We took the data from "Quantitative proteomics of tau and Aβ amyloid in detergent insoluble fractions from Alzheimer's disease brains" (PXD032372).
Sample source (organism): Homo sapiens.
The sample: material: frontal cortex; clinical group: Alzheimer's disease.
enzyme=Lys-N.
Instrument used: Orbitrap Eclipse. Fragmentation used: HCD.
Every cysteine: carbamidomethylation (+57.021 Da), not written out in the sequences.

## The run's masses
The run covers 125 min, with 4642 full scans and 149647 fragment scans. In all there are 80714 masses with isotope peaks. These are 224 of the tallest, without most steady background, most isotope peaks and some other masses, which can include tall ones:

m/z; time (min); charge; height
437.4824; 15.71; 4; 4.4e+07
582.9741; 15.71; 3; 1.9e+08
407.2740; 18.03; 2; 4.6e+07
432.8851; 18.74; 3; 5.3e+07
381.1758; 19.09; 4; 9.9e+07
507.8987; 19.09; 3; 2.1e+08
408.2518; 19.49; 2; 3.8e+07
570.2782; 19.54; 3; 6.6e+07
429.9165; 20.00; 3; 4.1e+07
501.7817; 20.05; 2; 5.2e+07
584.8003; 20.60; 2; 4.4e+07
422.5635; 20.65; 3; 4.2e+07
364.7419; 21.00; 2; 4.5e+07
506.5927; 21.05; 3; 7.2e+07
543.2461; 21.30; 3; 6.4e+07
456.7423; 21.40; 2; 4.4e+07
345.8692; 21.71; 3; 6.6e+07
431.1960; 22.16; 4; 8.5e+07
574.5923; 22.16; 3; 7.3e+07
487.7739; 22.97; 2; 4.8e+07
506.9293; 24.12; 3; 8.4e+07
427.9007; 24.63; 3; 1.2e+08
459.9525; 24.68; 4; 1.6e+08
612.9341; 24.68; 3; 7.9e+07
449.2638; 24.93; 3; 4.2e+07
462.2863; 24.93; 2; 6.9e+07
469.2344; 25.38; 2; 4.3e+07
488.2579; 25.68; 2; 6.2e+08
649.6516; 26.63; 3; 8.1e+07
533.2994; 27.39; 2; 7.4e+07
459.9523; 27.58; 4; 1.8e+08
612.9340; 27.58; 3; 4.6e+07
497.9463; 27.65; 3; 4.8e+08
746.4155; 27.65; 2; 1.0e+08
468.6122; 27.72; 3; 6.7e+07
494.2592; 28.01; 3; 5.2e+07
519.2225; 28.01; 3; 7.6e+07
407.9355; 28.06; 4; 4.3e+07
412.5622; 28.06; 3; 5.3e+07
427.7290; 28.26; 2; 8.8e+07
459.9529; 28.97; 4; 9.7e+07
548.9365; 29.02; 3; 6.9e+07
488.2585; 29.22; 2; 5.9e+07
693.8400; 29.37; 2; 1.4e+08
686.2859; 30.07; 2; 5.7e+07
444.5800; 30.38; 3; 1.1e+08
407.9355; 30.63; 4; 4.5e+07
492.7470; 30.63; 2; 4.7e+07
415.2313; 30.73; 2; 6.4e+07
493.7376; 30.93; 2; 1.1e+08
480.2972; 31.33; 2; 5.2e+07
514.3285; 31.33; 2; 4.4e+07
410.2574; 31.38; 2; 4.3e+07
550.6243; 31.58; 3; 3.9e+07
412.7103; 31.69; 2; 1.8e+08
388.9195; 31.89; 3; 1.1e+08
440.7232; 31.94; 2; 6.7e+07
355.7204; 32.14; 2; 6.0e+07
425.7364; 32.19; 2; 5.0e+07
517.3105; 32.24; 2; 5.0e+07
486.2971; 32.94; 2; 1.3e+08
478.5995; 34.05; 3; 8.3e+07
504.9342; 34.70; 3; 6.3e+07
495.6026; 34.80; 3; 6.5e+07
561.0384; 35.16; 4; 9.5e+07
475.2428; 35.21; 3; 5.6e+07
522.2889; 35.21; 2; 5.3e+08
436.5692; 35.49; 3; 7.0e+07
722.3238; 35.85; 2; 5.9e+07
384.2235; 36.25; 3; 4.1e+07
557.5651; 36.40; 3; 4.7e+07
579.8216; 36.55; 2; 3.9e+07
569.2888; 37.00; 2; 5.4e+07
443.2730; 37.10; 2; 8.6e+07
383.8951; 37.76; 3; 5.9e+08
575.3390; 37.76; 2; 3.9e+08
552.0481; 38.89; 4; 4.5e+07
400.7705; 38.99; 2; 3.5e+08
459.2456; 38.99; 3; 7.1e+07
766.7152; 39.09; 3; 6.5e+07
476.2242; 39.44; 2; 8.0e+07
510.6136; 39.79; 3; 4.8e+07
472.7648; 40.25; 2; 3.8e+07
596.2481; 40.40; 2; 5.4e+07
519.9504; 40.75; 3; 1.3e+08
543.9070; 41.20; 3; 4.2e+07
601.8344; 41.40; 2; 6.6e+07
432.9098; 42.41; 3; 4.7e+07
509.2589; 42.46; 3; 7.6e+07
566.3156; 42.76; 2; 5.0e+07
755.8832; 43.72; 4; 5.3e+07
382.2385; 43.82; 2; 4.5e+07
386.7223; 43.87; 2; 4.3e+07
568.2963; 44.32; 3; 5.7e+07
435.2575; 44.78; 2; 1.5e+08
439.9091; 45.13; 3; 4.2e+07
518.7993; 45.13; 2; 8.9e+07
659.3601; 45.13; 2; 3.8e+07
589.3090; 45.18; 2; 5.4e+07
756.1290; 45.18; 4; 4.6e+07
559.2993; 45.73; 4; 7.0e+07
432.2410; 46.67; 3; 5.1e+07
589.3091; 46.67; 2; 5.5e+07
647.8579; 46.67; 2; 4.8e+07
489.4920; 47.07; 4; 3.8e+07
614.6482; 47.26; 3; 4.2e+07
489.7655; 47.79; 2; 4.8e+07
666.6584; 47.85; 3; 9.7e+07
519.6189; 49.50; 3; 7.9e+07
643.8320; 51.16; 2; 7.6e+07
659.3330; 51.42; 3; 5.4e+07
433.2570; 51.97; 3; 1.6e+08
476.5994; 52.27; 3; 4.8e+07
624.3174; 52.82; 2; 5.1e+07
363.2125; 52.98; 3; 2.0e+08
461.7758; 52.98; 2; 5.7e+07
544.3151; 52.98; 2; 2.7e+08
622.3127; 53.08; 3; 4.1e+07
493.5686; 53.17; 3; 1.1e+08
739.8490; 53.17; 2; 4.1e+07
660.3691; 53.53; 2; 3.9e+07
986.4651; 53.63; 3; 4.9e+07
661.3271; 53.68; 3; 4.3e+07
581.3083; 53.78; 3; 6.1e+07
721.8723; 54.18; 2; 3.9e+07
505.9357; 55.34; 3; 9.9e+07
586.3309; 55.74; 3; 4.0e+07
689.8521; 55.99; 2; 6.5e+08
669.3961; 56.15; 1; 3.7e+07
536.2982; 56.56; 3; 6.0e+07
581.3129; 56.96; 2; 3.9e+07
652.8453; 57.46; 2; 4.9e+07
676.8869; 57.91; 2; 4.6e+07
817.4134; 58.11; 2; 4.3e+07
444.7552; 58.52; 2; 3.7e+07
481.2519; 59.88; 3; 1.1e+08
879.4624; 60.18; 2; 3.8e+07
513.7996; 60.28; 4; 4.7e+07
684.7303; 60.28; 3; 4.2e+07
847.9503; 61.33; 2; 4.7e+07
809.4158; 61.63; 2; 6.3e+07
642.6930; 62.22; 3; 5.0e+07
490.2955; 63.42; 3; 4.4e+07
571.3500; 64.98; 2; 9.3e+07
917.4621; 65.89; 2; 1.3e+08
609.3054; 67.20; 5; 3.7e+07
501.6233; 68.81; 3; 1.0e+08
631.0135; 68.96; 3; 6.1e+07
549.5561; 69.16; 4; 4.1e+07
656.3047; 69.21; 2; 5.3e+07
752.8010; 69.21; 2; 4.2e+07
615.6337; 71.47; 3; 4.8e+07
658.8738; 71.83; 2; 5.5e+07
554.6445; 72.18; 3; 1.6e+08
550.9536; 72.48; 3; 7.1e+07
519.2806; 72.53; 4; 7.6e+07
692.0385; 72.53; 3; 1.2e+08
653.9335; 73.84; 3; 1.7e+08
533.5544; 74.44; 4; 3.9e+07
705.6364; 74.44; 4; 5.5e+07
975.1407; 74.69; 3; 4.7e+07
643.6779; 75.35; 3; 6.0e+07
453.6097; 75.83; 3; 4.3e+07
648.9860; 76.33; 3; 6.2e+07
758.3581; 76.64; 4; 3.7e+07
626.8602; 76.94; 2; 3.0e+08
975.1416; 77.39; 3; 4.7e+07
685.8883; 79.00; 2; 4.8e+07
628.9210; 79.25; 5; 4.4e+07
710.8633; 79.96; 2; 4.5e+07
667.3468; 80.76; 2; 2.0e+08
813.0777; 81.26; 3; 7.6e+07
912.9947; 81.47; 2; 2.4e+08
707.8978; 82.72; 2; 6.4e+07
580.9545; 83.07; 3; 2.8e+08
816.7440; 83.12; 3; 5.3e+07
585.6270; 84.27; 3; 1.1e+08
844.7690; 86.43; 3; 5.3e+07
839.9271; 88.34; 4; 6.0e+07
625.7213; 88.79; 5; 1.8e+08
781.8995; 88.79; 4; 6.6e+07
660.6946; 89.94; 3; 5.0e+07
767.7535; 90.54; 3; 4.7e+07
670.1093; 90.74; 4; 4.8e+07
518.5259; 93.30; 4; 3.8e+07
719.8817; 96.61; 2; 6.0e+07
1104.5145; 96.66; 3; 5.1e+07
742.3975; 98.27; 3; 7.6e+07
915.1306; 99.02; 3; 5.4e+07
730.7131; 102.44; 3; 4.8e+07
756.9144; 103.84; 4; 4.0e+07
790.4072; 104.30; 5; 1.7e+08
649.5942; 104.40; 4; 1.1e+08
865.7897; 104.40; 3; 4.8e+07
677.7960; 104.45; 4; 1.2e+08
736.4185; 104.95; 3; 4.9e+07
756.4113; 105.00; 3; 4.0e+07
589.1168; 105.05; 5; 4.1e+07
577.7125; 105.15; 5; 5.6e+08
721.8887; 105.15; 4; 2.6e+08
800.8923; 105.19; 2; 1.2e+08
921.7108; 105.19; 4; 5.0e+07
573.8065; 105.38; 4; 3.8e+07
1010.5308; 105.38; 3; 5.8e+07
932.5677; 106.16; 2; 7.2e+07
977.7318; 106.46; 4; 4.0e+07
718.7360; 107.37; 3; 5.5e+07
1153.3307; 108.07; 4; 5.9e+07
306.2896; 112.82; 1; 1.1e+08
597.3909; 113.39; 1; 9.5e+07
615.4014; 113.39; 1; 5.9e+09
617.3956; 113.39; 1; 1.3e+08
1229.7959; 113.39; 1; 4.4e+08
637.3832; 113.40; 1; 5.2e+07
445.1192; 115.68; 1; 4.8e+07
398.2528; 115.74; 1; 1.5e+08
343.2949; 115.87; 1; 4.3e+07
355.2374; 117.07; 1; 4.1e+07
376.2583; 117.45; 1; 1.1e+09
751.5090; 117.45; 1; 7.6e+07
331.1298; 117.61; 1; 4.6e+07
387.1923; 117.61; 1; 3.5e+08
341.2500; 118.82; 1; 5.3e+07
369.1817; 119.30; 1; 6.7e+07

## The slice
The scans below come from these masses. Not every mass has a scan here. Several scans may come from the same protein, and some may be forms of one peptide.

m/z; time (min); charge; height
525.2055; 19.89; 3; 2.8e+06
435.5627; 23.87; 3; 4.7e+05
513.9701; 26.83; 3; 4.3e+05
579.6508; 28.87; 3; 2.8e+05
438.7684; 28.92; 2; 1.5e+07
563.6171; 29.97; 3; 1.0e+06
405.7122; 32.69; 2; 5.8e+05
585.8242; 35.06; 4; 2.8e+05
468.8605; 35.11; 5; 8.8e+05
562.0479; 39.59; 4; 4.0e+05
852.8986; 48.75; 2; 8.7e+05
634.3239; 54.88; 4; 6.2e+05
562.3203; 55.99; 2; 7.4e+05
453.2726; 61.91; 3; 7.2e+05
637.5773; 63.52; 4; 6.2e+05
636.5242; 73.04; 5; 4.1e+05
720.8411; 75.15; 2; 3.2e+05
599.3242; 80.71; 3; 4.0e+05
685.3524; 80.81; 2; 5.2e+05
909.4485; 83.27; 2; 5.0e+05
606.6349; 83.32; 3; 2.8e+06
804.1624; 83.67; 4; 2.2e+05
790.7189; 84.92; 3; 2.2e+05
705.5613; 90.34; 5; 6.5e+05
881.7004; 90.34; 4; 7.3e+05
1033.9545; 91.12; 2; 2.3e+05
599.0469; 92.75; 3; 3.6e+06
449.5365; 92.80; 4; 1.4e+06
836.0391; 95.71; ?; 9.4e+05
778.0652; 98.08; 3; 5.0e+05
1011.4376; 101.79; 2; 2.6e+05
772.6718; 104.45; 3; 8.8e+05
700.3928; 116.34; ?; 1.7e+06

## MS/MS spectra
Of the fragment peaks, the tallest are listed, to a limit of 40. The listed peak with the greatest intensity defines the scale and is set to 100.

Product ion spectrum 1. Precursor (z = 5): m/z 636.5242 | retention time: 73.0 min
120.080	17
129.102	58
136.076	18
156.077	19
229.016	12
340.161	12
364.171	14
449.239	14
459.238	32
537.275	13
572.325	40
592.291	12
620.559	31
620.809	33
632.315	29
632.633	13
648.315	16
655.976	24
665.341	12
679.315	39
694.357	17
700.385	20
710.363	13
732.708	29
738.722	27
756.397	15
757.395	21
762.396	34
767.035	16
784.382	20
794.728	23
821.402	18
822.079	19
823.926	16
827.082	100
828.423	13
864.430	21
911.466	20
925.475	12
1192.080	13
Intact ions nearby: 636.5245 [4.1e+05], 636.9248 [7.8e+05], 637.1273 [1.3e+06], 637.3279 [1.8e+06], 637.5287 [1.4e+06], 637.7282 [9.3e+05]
Likeliest peptide: KCGIIQPGEDFLCLEGKEFNRRIRNE
Estimated confidence: 0.60
Close rivals: none
Fragment annotation:
mz,ion
732.708,y17(3+)
794.728,y19(3+)
827.082,y20(3+)
459.238,b4
572.325,b5
700.385,b6
120.080,immonium F

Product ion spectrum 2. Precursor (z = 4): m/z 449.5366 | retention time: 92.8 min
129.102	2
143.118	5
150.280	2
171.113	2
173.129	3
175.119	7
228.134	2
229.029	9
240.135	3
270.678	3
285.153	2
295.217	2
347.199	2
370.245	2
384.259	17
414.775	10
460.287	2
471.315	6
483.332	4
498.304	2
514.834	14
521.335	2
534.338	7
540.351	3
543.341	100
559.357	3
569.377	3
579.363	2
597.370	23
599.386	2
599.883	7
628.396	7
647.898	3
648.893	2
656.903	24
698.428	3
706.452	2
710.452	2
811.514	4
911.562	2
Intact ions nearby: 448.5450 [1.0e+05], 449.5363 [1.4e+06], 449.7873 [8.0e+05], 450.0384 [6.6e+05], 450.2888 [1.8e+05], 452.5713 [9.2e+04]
Likeliest peptide: KALAVGGLGSIIRVLTAR
Estimated confidence: 0.99
Close rivals: none
Fragment annotation:
mz,ion
175.119,y1
347.199,y3
460.287,y4
559.357,y5
414.775,y7(2+)
471.315,y8(2+)
514.834,y9(2+)
543.341,y10(2+)
599.883,y11(2+)
628.396,y12(2+)
656.903,y13(2+)
706.452,y14(2+)
384.259,b4
483.332,b5
540.351,b6
270.678,b6(2+)
597.370,b7
710.452,b8
698.428,y6-NH3
811.514,y7-NH3
534.338,y10-H2O(2+)
647.898,y13-H2O(2+)
295.217,b3-H2O
579.363,b7-H2O
569.377,a7
143.118,AV-CO internal
171.113,AV internal
228.134,AVG internal
285.153,AVGG internal

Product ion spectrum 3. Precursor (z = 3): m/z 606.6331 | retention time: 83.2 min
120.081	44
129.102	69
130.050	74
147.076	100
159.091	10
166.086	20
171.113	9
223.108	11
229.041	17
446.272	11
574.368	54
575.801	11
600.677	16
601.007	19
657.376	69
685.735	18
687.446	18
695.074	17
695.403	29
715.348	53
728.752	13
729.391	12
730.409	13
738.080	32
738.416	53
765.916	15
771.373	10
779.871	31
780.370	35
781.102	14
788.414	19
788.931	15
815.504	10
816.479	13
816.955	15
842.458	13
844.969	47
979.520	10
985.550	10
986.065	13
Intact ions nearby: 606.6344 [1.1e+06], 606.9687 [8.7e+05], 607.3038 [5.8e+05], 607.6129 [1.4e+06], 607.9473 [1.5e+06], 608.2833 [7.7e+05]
Likeliest peptide: KASIVDDIHSTFDELQ
Estimated confidence: 0.90
Close rivals: none
Fragment annotation:
mz,ion
147.076,y1
842.458,b8
979.520,b9
715.348,b13(2+)
779.871,b14(2+)
130.050,y1-NH3
120.081,immonium F
780.370,b14(2+) M+1

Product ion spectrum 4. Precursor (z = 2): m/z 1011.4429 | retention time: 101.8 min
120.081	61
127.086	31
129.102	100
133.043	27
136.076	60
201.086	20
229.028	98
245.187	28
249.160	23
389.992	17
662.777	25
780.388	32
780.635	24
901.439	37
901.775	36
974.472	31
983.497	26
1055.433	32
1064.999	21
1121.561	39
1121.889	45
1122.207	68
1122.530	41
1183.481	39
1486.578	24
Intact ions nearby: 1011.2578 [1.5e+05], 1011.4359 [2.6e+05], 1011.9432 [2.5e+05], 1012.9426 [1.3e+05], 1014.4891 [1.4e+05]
Likeliest peptide: KQNCFDDFQCAAEYLI
Estimated confidence: 0.60
Close rivals: none
Fragment annotation:
mz,ion
245.187,y2
1055.433,b8
1183.481,b9
120.081,immonium F
133.043,immonium C(cam)
136.076,immonium Y

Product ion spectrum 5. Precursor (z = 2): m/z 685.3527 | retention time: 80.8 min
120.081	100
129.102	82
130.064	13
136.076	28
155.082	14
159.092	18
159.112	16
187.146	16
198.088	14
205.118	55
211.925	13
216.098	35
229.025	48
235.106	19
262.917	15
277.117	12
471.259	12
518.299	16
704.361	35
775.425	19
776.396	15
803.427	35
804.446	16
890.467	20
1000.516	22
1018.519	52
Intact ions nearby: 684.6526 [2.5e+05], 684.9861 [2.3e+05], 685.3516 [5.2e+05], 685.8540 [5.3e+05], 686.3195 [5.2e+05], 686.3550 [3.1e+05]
Likeliest peptide: KEFIEGVSQFSV
Estimated confidence: 0.99
Close rivals: none
Fragment annotation:
mz,ion
205.118,y2
518.299,b4
704.361,b6
803.427,b7
890.467,b8
1018.519,b9
1000.516,b9-H2O
198.088,SQ-H2O internal
216.098,SQ internal
235.106,FS internal
277.117,EF internal
120.081,immonium F

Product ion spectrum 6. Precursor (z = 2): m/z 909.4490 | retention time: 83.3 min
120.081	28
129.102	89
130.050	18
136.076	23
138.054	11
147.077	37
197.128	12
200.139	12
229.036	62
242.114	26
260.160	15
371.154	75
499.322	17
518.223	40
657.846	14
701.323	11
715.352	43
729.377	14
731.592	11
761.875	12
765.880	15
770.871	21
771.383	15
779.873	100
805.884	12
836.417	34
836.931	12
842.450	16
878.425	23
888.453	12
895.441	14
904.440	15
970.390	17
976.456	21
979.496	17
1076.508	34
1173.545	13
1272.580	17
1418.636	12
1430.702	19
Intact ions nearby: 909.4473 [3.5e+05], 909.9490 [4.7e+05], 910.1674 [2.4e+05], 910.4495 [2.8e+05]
Same neutral mass as scan 3, in a different charge state and at about the same time. Recurring here: scan 3's b8, b13(2+), b14(2+) and y1.
Likeliest peptide: KASIVDDIHSTFDELQ
Estimated confidence: 0.99
Close rivals: none
Fragment annotation:
mz,ion
147.077,y1
260.160,y2
1418.636,y12
200.139,b2
499.322,b5
729.377,b7
842.450,b8
657.846,b12(2+)
715.352,b13(2+)
779.873,b14(2+)
836.417,b15(2+)
130.050,y1-NH3
701.323,y12-NH3(2+)
770.871,b14-H2O(2+)
120.081,immonium F

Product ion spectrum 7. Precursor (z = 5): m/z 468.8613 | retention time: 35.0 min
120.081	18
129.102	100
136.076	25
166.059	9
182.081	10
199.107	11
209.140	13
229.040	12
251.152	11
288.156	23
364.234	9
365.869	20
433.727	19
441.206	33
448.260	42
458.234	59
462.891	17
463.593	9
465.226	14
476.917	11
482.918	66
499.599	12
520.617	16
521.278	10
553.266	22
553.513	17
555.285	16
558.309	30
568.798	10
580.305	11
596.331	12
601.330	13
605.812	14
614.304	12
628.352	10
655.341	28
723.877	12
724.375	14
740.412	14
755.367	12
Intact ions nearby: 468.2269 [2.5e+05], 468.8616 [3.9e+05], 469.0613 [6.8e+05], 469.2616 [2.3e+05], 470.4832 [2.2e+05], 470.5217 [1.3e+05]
Likeliest peptide: KQSNPLLIHVDTKAGHGAGKPTA
Estimated confidence: 0.99
Close rivals: none
Fragment annotation:
mz,ion
288.156,y3
601.330,y7
433.727,y10(2+)
365.869,y12(3+)
605.812,y13(2+)
655.341,y14(2+)
723.877,y15(2+)
482.918,y15(3+)
520.617,y16(3+)
558.309,y17(3+)
628.352,y19(3+)
458.234,b4
555.285,b5
120.081,b2-H2O(2+)
441.206,b4-NH3
199.107,PT internal
251.152,IH internal
364.234,LIH internal
724.375,y15(2+) M+1

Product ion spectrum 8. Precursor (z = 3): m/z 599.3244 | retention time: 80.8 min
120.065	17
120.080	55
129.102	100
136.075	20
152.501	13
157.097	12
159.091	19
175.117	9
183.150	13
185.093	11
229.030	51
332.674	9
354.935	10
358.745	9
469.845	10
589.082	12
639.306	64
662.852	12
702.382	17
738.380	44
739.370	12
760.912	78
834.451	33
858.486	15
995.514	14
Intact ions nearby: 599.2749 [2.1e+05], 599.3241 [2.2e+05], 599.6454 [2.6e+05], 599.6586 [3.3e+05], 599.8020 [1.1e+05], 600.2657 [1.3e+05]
Likeliest peptide: KTFPLDVGSIVGYSGQK
Estimated confidence: 0.90
Close rivals: none
Fragment annotation:
mz,ion
639.306,y6
738.380,y7
995.514,y10
834.451,y16(2+)
702.382,b6
858.486,b8
129.102,y1-H2O
120.080,immonium F
136.075,immonium Y

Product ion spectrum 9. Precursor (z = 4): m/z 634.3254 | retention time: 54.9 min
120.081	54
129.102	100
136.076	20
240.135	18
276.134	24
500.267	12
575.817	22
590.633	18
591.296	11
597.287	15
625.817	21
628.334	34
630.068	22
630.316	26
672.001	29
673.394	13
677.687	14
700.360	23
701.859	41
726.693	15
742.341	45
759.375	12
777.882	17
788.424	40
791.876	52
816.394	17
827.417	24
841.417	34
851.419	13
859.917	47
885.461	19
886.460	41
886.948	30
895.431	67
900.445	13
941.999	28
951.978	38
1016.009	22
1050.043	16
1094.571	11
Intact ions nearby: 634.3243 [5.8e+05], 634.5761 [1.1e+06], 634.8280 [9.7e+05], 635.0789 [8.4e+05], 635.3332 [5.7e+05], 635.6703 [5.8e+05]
Likeliest peptide: KEVFQIASNDHDAAINRYSRLS
Estimated confidence: 0.90
Close rivals: none
Fragment annotation:
mz,ion
575.817,y10(2+)
701.859,y12(2+)
759.375,y13(2+)
816.394,y14(2+)
859.917,y15(2+)
895.431,y16(2+)
597.287,y16(3+)
951.978,y17(2+)
1016.009,y18(2+)
726.693,y19(3+)
240.135,b2-H2O
886.460,b8-NH3
500.267,b9-H2O(2+)
630.068,parent-NH3(4+)
276.134,FQ internal
120.081,immonium F
136.076,immonium Y
630.316,parent-NH3(4+) M+1

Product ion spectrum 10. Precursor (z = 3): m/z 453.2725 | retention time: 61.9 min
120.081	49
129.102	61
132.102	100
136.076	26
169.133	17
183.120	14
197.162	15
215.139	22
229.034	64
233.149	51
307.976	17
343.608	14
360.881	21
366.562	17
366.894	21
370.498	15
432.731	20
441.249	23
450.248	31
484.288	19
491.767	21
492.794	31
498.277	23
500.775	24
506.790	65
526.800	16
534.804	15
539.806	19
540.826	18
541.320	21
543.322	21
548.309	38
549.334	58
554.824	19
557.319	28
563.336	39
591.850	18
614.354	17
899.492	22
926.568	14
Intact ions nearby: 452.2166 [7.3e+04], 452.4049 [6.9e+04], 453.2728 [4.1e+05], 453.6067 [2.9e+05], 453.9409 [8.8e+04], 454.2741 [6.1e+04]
Likeliest peptide: KERDLKEILTL
Estimated confidence: 0.90
Close rivals: none
Fragment annotation:
mz,ion
132.102,y1
233.149,y2
899.492,b7
450.248,b7(2+)
506.790,b8(2+)
563.336,b9(2+)
215.139,y2-H2O
441.249,b7-H2O(2+)
498.277,b8-NH3(2+)
554.824,b9-NH3(2+)

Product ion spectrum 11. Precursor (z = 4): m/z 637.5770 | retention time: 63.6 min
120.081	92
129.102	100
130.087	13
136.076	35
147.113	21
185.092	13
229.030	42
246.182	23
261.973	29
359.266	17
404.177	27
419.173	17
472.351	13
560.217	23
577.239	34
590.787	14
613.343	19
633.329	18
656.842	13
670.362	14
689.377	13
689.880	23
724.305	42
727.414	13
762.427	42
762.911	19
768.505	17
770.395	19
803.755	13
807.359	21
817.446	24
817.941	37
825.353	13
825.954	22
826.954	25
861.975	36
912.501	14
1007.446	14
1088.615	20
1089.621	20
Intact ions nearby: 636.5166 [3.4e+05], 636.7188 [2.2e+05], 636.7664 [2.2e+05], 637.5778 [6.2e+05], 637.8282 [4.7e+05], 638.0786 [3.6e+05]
Likeliest peptide: KSCSNFTAQALNHGTETEVLLVK
Estimated confidence: 0.99
Close rivals: none
Fragment annotation:
mz,ion
147.113,y1
246.182,y2
359.266,y3
472.351,y4
1088.615,y10
613.343,y11(2+)
670.362,y12(2+)
762.427,y14(2+)
861.975,y16(2+)
912.501,y17(2+)
577.239,b5
724.305,b6
825.353,b7
129.102,y1-H2O
130.087,y1-NH3
817.446,y15-H2O(2+)
817.941,y15-NH3(2+)
560.217,b5-NH3
807.359,b7-H2O
404.177,b7-H2O(2+)
633.329,parent-NH3(4+)
120.081,immonium F
1089.621,y10 M+1

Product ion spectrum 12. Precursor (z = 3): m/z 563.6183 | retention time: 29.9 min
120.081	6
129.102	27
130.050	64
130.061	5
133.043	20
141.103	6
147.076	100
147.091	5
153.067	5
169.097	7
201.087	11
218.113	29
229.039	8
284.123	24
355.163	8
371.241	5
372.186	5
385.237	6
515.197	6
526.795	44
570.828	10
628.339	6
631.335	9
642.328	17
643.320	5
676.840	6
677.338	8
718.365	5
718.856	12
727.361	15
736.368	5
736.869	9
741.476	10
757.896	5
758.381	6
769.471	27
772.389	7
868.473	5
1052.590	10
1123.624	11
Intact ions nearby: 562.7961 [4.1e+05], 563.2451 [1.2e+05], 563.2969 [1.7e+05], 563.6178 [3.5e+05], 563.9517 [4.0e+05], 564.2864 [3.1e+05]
Likeliest peptide: KRVGLSGAPADACSTAQ
Estimated confidence: 0.90
Close rivals: none
Fragment annotation:
mz,ion
147.076,y1
218.113,y2
769.471,b8
385.237,b8(2+)
1052.590,b11
526.795,b11(2+)
1123.624,b12
642.328,b13(2+)
736.368,b15(2+)
130.050,y1-NH3
201.087,y2-NH3
676.840,b14-H2O(2+)
677.338,b14-NH3(2+)
727.361,b15-H2O(2+)
741.476,a8
141.103,AP-CO internal
169.097,AP internal
284.123,PAD internal
355.163,APAD internal
133.043,immonium C(cam)
736.869,b15(2+) M+1

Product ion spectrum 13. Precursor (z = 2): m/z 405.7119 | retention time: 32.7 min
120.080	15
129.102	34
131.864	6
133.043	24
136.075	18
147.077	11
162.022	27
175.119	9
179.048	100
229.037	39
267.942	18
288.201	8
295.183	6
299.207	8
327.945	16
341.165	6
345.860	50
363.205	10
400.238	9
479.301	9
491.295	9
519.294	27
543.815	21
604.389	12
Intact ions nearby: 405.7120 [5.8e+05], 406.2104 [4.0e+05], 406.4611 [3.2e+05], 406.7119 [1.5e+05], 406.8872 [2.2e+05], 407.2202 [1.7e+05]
Likeliest peptide: KAVGYIC
Estimated confidence: 0.75
Close rivals: none
Fragment annotation:
mz,ion
179.048,y1
299.207,b3
519.294,b5
491.295,a5
133.043,immonium C(cam)
136.075,immonium Y

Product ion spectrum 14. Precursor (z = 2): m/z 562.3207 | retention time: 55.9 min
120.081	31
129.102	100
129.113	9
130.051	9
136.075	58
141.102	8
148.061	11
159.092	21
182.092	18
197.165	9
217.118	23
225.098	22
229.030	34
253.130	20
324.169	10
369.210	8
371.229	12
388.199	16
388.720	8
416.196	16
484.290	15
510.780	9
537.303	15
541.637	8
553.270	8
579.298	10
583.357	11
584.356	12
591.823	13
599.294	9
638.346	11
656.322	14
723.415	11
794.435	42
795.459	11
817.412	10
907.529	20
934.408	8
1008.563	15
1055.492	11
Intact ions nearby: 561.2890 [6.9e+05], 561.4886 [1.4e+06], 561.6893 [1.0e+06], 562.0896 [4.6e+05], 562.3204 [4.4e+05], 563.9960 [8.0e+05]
Likeliest peptide: KEIPAPSALTP
Estimated confidence: 0.99
Close rivals: none
Fragment annotation:
mz,ion
217.118,y2
371.229,b3
723.415,b7
794.435,b8
907.529,b9
1008.563,b10
638.346,y7-H2O
388.720,b8-H2O(2+)
369.210,PSAL internal
537.303,PAPSAL internal

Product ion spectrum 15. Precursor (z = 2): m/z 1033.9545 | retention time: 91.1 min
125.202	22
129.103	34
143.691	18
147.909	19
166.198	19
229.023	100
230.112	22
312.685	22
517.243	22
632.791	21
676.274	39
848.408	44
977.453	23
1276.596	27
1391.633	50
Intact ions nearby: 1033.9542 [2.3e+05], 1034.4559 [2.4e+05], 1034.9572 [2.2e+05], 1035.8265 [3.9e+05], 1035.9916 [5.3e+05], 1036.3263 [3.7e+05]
Likeliest peptide: KICDPYAWLEDPDSEQT
Estimated confidence: 0.90
Close rivals: none
Fragment annotation:
mz,ion
676.274,y6
517.243,b4
848.408,b7
1276.596,b10
1391.633,b11
230.112,y2-H2O

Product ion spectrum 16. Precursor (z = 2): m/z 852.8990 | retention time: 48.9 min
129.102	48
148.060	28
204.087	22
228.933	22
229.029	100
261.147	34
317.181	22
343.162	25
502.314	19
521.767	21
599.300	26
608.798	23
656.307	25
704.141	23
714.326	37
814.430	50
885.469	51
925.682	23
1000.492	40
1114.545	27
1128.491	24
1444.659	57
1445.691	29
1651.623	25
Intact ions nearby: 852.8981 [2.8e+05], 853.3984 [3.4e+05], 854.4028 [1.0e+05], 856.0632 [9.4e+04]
Likeliest peptide: KTSPTEGLADNTNDLE
Estimated confidence: 0.90
Close rivals: none
Fragment annotation:
mz,ion
148.060,y1
261.147,y2
317.181,b3
814.430,b8
885.469,b9
1000.492,b10
1114.545,b11
1444.659,b14
599.300,b12-H2O(2+)
656.307,b13-H2O(2+)
714.326,b14-NH3(2+)
343.162,NDL internal

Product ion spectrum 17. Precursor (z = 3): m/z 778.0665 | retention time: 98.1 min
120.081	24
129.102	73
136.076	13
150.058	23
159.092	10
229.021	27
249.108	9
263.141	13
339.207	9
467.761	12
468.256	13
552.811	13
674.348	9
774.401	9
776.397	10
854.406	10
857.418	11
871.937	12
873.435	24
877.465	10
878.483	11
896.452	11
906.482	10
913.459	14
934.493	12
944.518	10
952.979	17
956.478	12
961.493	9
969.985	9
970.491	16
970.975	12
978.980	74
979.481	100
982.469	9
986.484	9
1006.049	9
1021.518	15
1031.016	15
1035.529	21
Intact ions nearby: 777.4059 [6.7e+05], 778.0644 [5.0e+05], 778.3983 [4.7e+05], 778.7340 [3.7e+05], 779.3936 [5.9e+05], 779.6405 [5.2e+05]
Likeliest peptide: KSSEIEQAVQSLDRNGVDLLM
Estimated confidence: 0.90
Close rivals: none
Fragment annotation:
mz,ion
150.058,y1
263.141,y2
674.348,b6
873.435,b8
871.937,b16(2+)
978.980,b18(2+)
1035.529,b19(2+)
969.985,b18-H2O(2+)
970.491,b18-H2O(2+) M+1
979.481,b18(2+) M+1

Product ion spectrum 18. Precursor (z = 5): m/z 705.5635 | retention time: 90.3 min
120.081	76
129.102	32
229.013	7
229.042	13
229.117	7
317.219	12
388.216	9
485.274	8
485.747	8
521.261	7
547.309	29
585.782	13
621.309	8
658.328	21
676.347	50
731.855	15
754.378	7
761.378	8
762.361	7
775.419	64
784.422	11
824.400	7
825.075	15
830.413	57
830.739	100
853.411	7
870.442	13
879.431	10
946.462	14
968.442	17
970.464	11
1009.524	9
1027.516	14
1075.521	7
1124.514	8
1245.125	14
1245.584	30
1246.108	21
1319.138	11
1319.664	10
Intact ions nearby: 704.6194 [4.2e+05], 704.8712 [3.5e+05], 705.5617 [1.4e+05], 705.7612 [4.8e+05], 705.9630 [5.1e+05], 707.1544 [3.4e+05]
Likeliest peptide: KLNELADQDFPLHPRENDQLDFIVETEGLK
Estimated confidence: 0.90
Close rivals: none
Fragment annotation:
mz,ion
317.219,y3
547.309,y5
676.347,y6
775.419,y7
388.216,y7(2+)
485.274,b4
784.422,b7
1027.516,b9
761.378,b13(2+)
1009.524,b17(2+)
754.378,b19(3+)
1245.125,b21(2+)
830.413,b21(3+)
879.431,b22(3+)
129.102,y1-H2O
658.328,y6-H2O
229.117,LD internal
120.081,immonium F

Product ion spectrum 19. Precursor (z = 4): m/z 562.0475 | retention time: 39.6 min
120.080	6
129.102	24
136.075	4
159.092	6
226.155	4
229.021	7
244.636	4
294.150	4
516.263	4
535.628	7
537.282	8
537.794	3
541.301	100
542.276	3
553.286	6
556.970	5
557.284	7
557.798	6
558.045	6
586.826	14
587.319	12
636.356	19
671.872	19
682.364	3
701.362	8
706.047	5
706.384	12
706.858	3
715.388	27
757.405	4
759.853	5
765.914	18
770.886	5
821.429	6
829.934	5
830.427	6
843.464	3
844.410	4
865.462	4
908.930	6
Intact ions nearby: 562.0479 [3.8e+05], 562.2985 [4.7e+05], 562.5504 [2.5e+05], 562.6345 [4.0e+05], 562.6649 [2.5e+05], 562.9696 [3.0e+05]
Likeliest peptide: KNCIAQTSAVVKNLREERE
Estimated confidence: 0.90
Close rivals: none
Fragment annotation:
mz,ion
586.826,y9(2+)
636.356,y10(2+)
671.872,y11(2+)
715.388,y12(2+)
765.914,y13(2+)
829.934,y14(2+)
865.462,y15(2+)
516.263,b4
294.150,b5(2+)
537.282,b10(2+)
706.384,y12-H2O(2+)
757.405,y13-NH3(2+)
821.429,y14-NH3(2+)
557.798,parent-NH3(4+)
558.045,parent-NH3(4+) M+1

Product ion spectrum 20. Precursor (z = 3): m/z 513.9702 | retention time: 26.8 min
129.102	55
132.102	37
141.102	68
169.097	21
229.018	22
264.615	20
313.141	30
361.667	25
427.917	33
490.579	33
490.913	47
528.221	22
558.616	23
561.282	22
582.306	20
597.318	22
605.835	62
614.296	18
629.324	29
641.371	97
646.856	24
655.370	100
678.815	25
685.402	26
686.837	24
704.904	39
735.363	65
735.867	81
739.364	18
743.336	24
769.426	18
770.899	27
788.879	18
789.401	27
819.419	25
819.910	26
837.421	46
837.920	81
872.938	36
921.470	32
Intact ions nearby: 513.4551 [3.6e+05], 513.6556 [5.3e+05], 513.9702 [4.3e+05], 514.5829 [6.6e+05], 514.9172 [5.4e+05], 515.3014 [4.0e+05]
Likeliest peptide: KNQAVKERAQGVVL
Estimated confidence: 0.60
Close rivals: none
Fragment annotation:
mz,ion
132.102,y1
605.835,b11(2+)
655.370,b12(2+)
704.904,b13(2+)
597.318,b11-NH3(2+)
646.856,b12-NH3(2+)

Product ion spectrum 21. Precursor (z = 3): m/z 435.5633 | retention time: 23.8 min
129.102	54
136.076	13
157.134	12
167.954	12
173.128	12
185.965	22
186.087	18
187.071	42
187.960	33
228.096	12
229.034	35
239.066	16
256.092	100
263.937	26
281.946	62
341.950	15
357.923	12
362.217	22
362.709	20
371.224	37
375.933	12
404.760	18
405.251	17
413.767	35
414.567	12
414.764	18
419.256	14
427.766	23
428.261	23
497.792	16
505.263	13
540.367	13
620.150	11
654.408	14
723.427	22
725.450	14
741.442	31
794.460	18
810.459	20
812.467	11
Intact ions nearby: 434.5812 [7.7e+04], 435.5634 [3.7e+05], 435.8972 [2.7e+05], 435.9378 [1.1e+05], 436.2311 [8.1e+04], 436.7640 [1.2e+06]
Likeliest peptide: unknown

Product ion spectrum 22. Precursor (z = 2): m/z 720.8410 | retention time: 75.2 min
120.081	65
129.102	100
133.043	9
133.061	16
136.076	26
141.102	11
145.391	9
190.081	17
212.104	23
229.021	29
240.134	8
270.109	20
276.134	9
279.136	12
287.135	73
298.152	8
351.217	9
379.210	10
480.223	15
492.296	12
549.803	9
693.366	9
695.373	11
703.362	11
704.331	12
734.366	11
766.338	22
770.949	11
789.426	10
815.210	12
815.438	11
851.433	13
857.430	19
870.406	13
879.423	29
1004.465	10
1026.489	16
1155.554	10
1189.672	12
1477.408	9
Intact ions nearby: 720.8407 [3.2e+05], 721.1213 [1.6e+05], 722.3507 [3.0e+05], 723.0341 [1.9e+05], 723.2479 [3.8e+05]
Likeliest peptide: KACCVFIFQPNG
Estimated confidence: 0.90
Close rivals: none
Fragment annotation:
mz,ion
190.081,y2
287.135,y3
766.338,b6
879.423,b7
1026.489,b8
270.109,y3-NH3
120.081,immonium F
133.043,immonium C(cam)

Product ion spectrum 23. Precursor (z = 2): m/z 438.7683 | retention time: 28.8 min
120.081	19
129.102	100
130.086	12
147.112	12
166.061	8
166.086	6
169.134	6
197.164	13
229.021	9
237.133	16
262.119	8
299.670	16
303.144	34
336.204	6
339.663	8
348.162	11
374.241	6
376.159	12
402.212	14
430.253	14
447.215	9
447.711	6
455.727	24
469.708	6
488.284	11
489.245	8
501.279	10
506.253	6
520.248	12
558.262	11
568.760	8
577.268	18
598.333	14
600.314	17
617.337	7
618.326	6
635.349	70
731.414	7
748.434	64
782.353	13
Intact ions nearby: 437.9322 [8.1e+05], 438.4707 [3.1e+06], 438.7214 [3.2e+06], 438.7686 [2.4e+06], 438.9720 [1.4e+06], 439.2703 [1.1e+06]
Likeliest peptide: KLFNNLK
Estimated confidence: 0.99
Close rivals: none
Fragment annotation:
mz,ion
147.112,y1
374.241,y3
488.284,y4
635.349,y5
748.434,y6
617.337,b5
129.102,y1-H2O
130.086,y1-NH3
618.326,y5-NH3
731.414,y6-NH3
600.314,b5-NH3
430.253,parent-NH3(2+)
376.159,FNN internal
489.245,LFNN internal
120.081,immonium F

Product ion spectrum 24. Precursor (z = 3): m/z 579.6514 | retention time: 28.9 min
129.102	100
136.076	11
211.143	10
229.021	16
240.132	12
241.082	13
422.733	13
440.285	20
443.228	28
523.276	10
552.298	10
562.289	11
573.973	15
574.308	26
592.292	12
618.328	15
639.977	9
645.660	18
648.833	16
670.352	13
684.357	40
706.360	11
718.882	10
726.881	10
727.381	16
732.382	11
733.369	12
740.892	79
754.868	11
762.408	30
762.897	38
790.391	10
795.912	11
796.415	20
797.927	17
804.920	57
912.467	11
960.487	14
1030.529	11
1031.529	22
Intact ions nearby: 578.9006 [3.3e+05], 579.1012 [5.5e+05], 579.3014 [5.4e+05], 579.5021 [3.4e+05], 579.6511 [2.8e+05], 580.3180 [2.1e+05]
Likeliest peptide: KQIALHAELDRRASE
Estimated confidence: 0.99
Close rivals: none
Fragment annotation:
mz,ion
618.328,y5
592.292,y10(2+)
648.833,y11(2+)
684.357,y12(2+)
740.892,y13(2+)
804.920,y14(2+)
732.382,y13-NH3(2+)
795.912,y14-H2O(2+)
796.415,y14-NH3(2+)
240.132,b2-NH3
573.973,parent-NH3(3+)
574.308,parent-NH3(3+) M+1

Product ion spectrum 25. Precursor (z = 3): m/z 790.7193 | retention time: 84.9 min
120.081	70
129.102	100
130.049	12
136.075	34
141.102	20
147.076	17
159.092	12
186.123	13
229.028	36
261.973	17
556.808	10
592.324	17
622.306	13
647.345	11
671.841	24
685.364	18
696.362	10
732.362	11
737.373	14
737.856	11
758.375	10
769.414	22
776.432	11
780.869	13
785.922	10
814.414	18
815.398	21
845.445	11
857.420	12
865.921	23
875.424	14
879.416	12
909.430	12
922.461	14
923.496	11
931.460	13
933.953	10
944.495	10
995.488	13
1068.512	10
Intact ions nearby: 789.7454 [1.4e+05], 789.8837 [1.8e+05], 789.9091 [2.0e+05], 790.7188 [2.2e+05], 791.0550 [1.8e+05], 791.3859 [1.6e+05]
Likeliest peptide: KQRFPLGGDDEVMSSTLQQFS
Estimated confidence: 0.90
Close rivals: none
Fragment annotation:
mz,ion
622.306,b11(2+)
671.841,b12(2+)
780.869,b14(2+)
931.460,b17(2+)
995.488,b18(2+)
879.416,y8-H2O
120.081,b2-H2O(2+)
922.461,b17-H2O(2+)

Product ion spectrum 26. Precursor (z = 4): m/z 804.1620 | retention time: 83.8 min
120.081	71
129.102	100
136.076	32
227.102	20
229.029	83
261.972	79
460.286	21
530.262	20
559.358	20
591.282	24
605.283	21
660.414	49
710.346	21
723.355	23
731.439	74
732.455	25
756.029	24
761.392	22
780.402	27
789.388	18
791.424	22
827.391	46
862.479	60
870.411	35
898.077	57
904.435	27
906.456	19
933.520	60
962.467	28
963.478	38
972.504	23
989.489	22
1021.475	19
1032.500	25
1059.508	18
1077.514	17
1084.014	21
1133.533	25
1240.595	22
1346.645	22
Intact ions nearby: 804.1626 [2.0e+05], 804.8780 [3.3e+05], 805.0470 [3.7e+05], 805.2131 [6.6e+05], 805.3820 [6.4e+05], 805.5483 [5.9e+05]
Likeliest peptide: unknown

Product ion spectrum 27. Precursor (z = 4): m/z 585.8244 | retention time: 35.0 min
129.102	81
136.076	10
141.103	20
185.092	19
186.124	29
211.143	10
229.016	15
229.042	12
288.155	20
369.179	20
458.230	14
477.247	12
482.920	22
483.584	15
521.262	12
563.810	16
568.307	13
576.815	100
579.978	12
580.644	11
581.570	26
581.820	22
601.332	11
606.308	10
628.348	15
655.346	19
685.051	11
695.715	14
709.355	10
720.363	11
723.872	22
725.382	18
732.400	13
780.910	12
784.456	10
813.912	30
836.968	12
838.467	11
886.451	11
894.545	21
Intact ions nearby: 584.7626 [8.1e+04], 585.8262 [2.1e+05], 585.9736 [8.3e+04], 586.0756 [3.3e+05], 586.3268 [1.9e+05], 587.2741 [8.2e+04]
Same neutral mass as scan 7, in a different charge state and at about the same time. The peaks in common include that scan's b4, y3, y7, y14(2+), y15(2+), y15(3+) and y19(3+).
Likeliest peptide: KQSNPLLIHVDTKAGHGAGKPTA
Estimated confidence: 0.90
Close rivals: none
Fragment annotation:
mz,ion
288.155,y3
601.332,y7
655.346,y14(2+)
723.872,y15(2+)
482.920,y15(3+)
836.968,y17(2+)
628.348,y19(3+)
458.230,b4
894.545,b8
685.051,b20(3+)
581.570,parent-NH3(4+)
581.820,parent-NH3(4+) M+1

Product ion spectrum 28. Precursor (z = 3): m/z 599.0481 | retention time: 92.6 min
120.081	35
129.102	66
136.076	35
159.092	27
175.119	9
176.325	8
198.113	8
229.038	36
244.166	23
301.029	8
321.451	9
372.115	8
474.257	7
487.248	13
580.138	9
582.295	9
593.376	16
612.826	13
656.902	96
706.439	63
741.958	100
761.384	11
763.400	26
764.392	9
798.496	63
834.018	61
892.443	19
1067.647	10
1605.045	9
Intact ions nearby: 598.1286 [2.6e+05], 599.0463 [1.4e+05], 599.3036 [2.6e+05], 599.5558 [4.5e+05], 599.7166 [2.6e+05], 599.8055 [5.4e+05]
Same neutral mass as scan 2, in a different charge state and at about the same time. Shared peaks include that scan's y1, y13(2+) and y14(2+).
Likeliest peptide: KALAVGGLGSIIRVLTAR
Estimated confidence: 0.90
Close rivals: none
Fragment annotation:
mz,ion
175.119,y1
656.902,y13(2+)
706.439,y14(2+)
741.958,y15(2+)
798.496,y16(2+)
834.018,y17(2+)
593.376,parent-NH3(3+)

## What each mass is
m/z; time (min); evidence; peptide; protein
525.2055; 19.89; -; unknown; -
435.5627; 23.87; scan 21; unknown; -
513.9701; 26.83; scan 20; KNQAVKERAQGVVL (uncertain); ARPC5L, if the peptide is right
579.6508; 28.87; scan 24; KQIALHAELDRRASE; APPL1
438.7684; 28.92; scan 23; KLFNNLK; UQCRH (or a close relative)
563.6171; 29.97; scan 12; KRVGLSGAPADACSTAQ; CMAS
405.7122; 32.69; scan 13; KAVGYIC (uncertain); CMAS, if the peptide is right
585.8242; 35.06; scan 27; KQSNPLLIHVDTKAGHGAGKPTA; PREP
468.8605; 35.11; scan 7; KQSNPLLIHVDTKAGHGAGKPTA; PREP
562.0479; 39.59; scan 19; KNCIAQTSAVVKNLREERE; MIX23
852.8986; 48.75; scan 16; KTSPTEGLADNTNDLE; ATP2B3
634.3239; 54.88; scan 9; KEVFQIASNDHDAAINRYSRLS; APPL1
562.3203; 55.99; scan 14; KEIPAPSALTP; ATP2B3
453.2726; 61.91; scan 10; KERDLKEILTL; APPL1
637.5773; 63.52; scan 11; KSCSNFTAQALNHGTETEVLLVK; TRIM2
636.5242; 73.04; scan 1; KCGIIQPGEDFLCLEGKEFNRRIRNE (uncertain); ATP2B3, if the peptide is right
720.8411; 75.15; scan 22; KACCVFIFQPNG; TRIM2
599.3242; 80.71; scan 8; KTFPLDVGSIVGYSGQK; PREP
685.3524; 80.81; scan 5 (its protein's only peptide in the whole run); KEFIEGVSQFSV; PPP3R1 (rests on one peptide)
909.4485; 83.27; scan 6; KASIVDDIHSTFDELQ; TRIM2
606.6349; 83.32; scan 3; KASIVDDIHSTFDELQ; TRIM2
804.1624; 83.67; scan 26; unknown; -
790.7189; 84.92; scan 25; KQRFPLGGDDEVMSSTLQQFS; APPL1
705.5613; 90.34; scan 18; KLNELADQDFPLHPRENDQLDFIVETEGLK; TRIM2
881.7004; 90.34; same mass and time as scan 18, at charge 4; KLNELADQDFPLHPRENDQLDFIVETEGLK; TRIM2
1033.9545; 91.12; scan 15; KICDPYAWLEDPDSEQT; PREP
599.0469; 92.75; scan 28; KALAVGGLGSIIRVLTAR; ARPC5L
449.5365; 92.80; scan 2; KALAVGGLGSIIRVLTAR; ARPC5L
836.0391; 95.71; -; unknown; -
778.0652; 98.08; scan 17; KSSEIEQAVQSLDRNGVDLLM; ARPC5L
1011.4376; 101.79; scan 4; KQNCFDDFQCAAEYLI (uncertain); PREP, if the peptide is right
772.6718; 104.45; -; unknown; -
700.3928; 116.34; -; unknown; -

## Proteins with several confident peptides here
- Scans 2, 17 and 28: 2 peptides of Actin-related protein 2/3 complex subunit 5-like protein (ARPC5L, Q9BPX5). These scans cover residues 89-109 and 133-150 of its 153 residues. Scan 20 may belong here too.
- Scans 3, 6, 11, 18 and 22: 4 peptides of Tripartite motif-containing protein 2 (TRIM2, Q9C040). These scans cover residues 197-212, 252-274, 280-309 and 595-606 of its 744 residues.
- Scans 7, 8, 15 and 27: 3 peptides of Prolyl endopeptidase (PREP, P48147). These scans cover residues 23-39, 373-389 and 665-687 of its 710 residues. Scan 4 may belong here too.
- Scans 9, 10, 24 and 25: 4 peptides of DCC-interacting protein 13-alpha (APPL1, Q9UKG1). These scans cover residues 70-90, 119-151 and 623-637 of its 709 residues.
- Scans 14 and 16: 2 peptides of Plasma membrane calcium-transporting ATPase 3 (ATP2B3, Q16720). These scans cover residues 64-79 and 496-506 of its 1220 residues. Scan 1 may belong here too.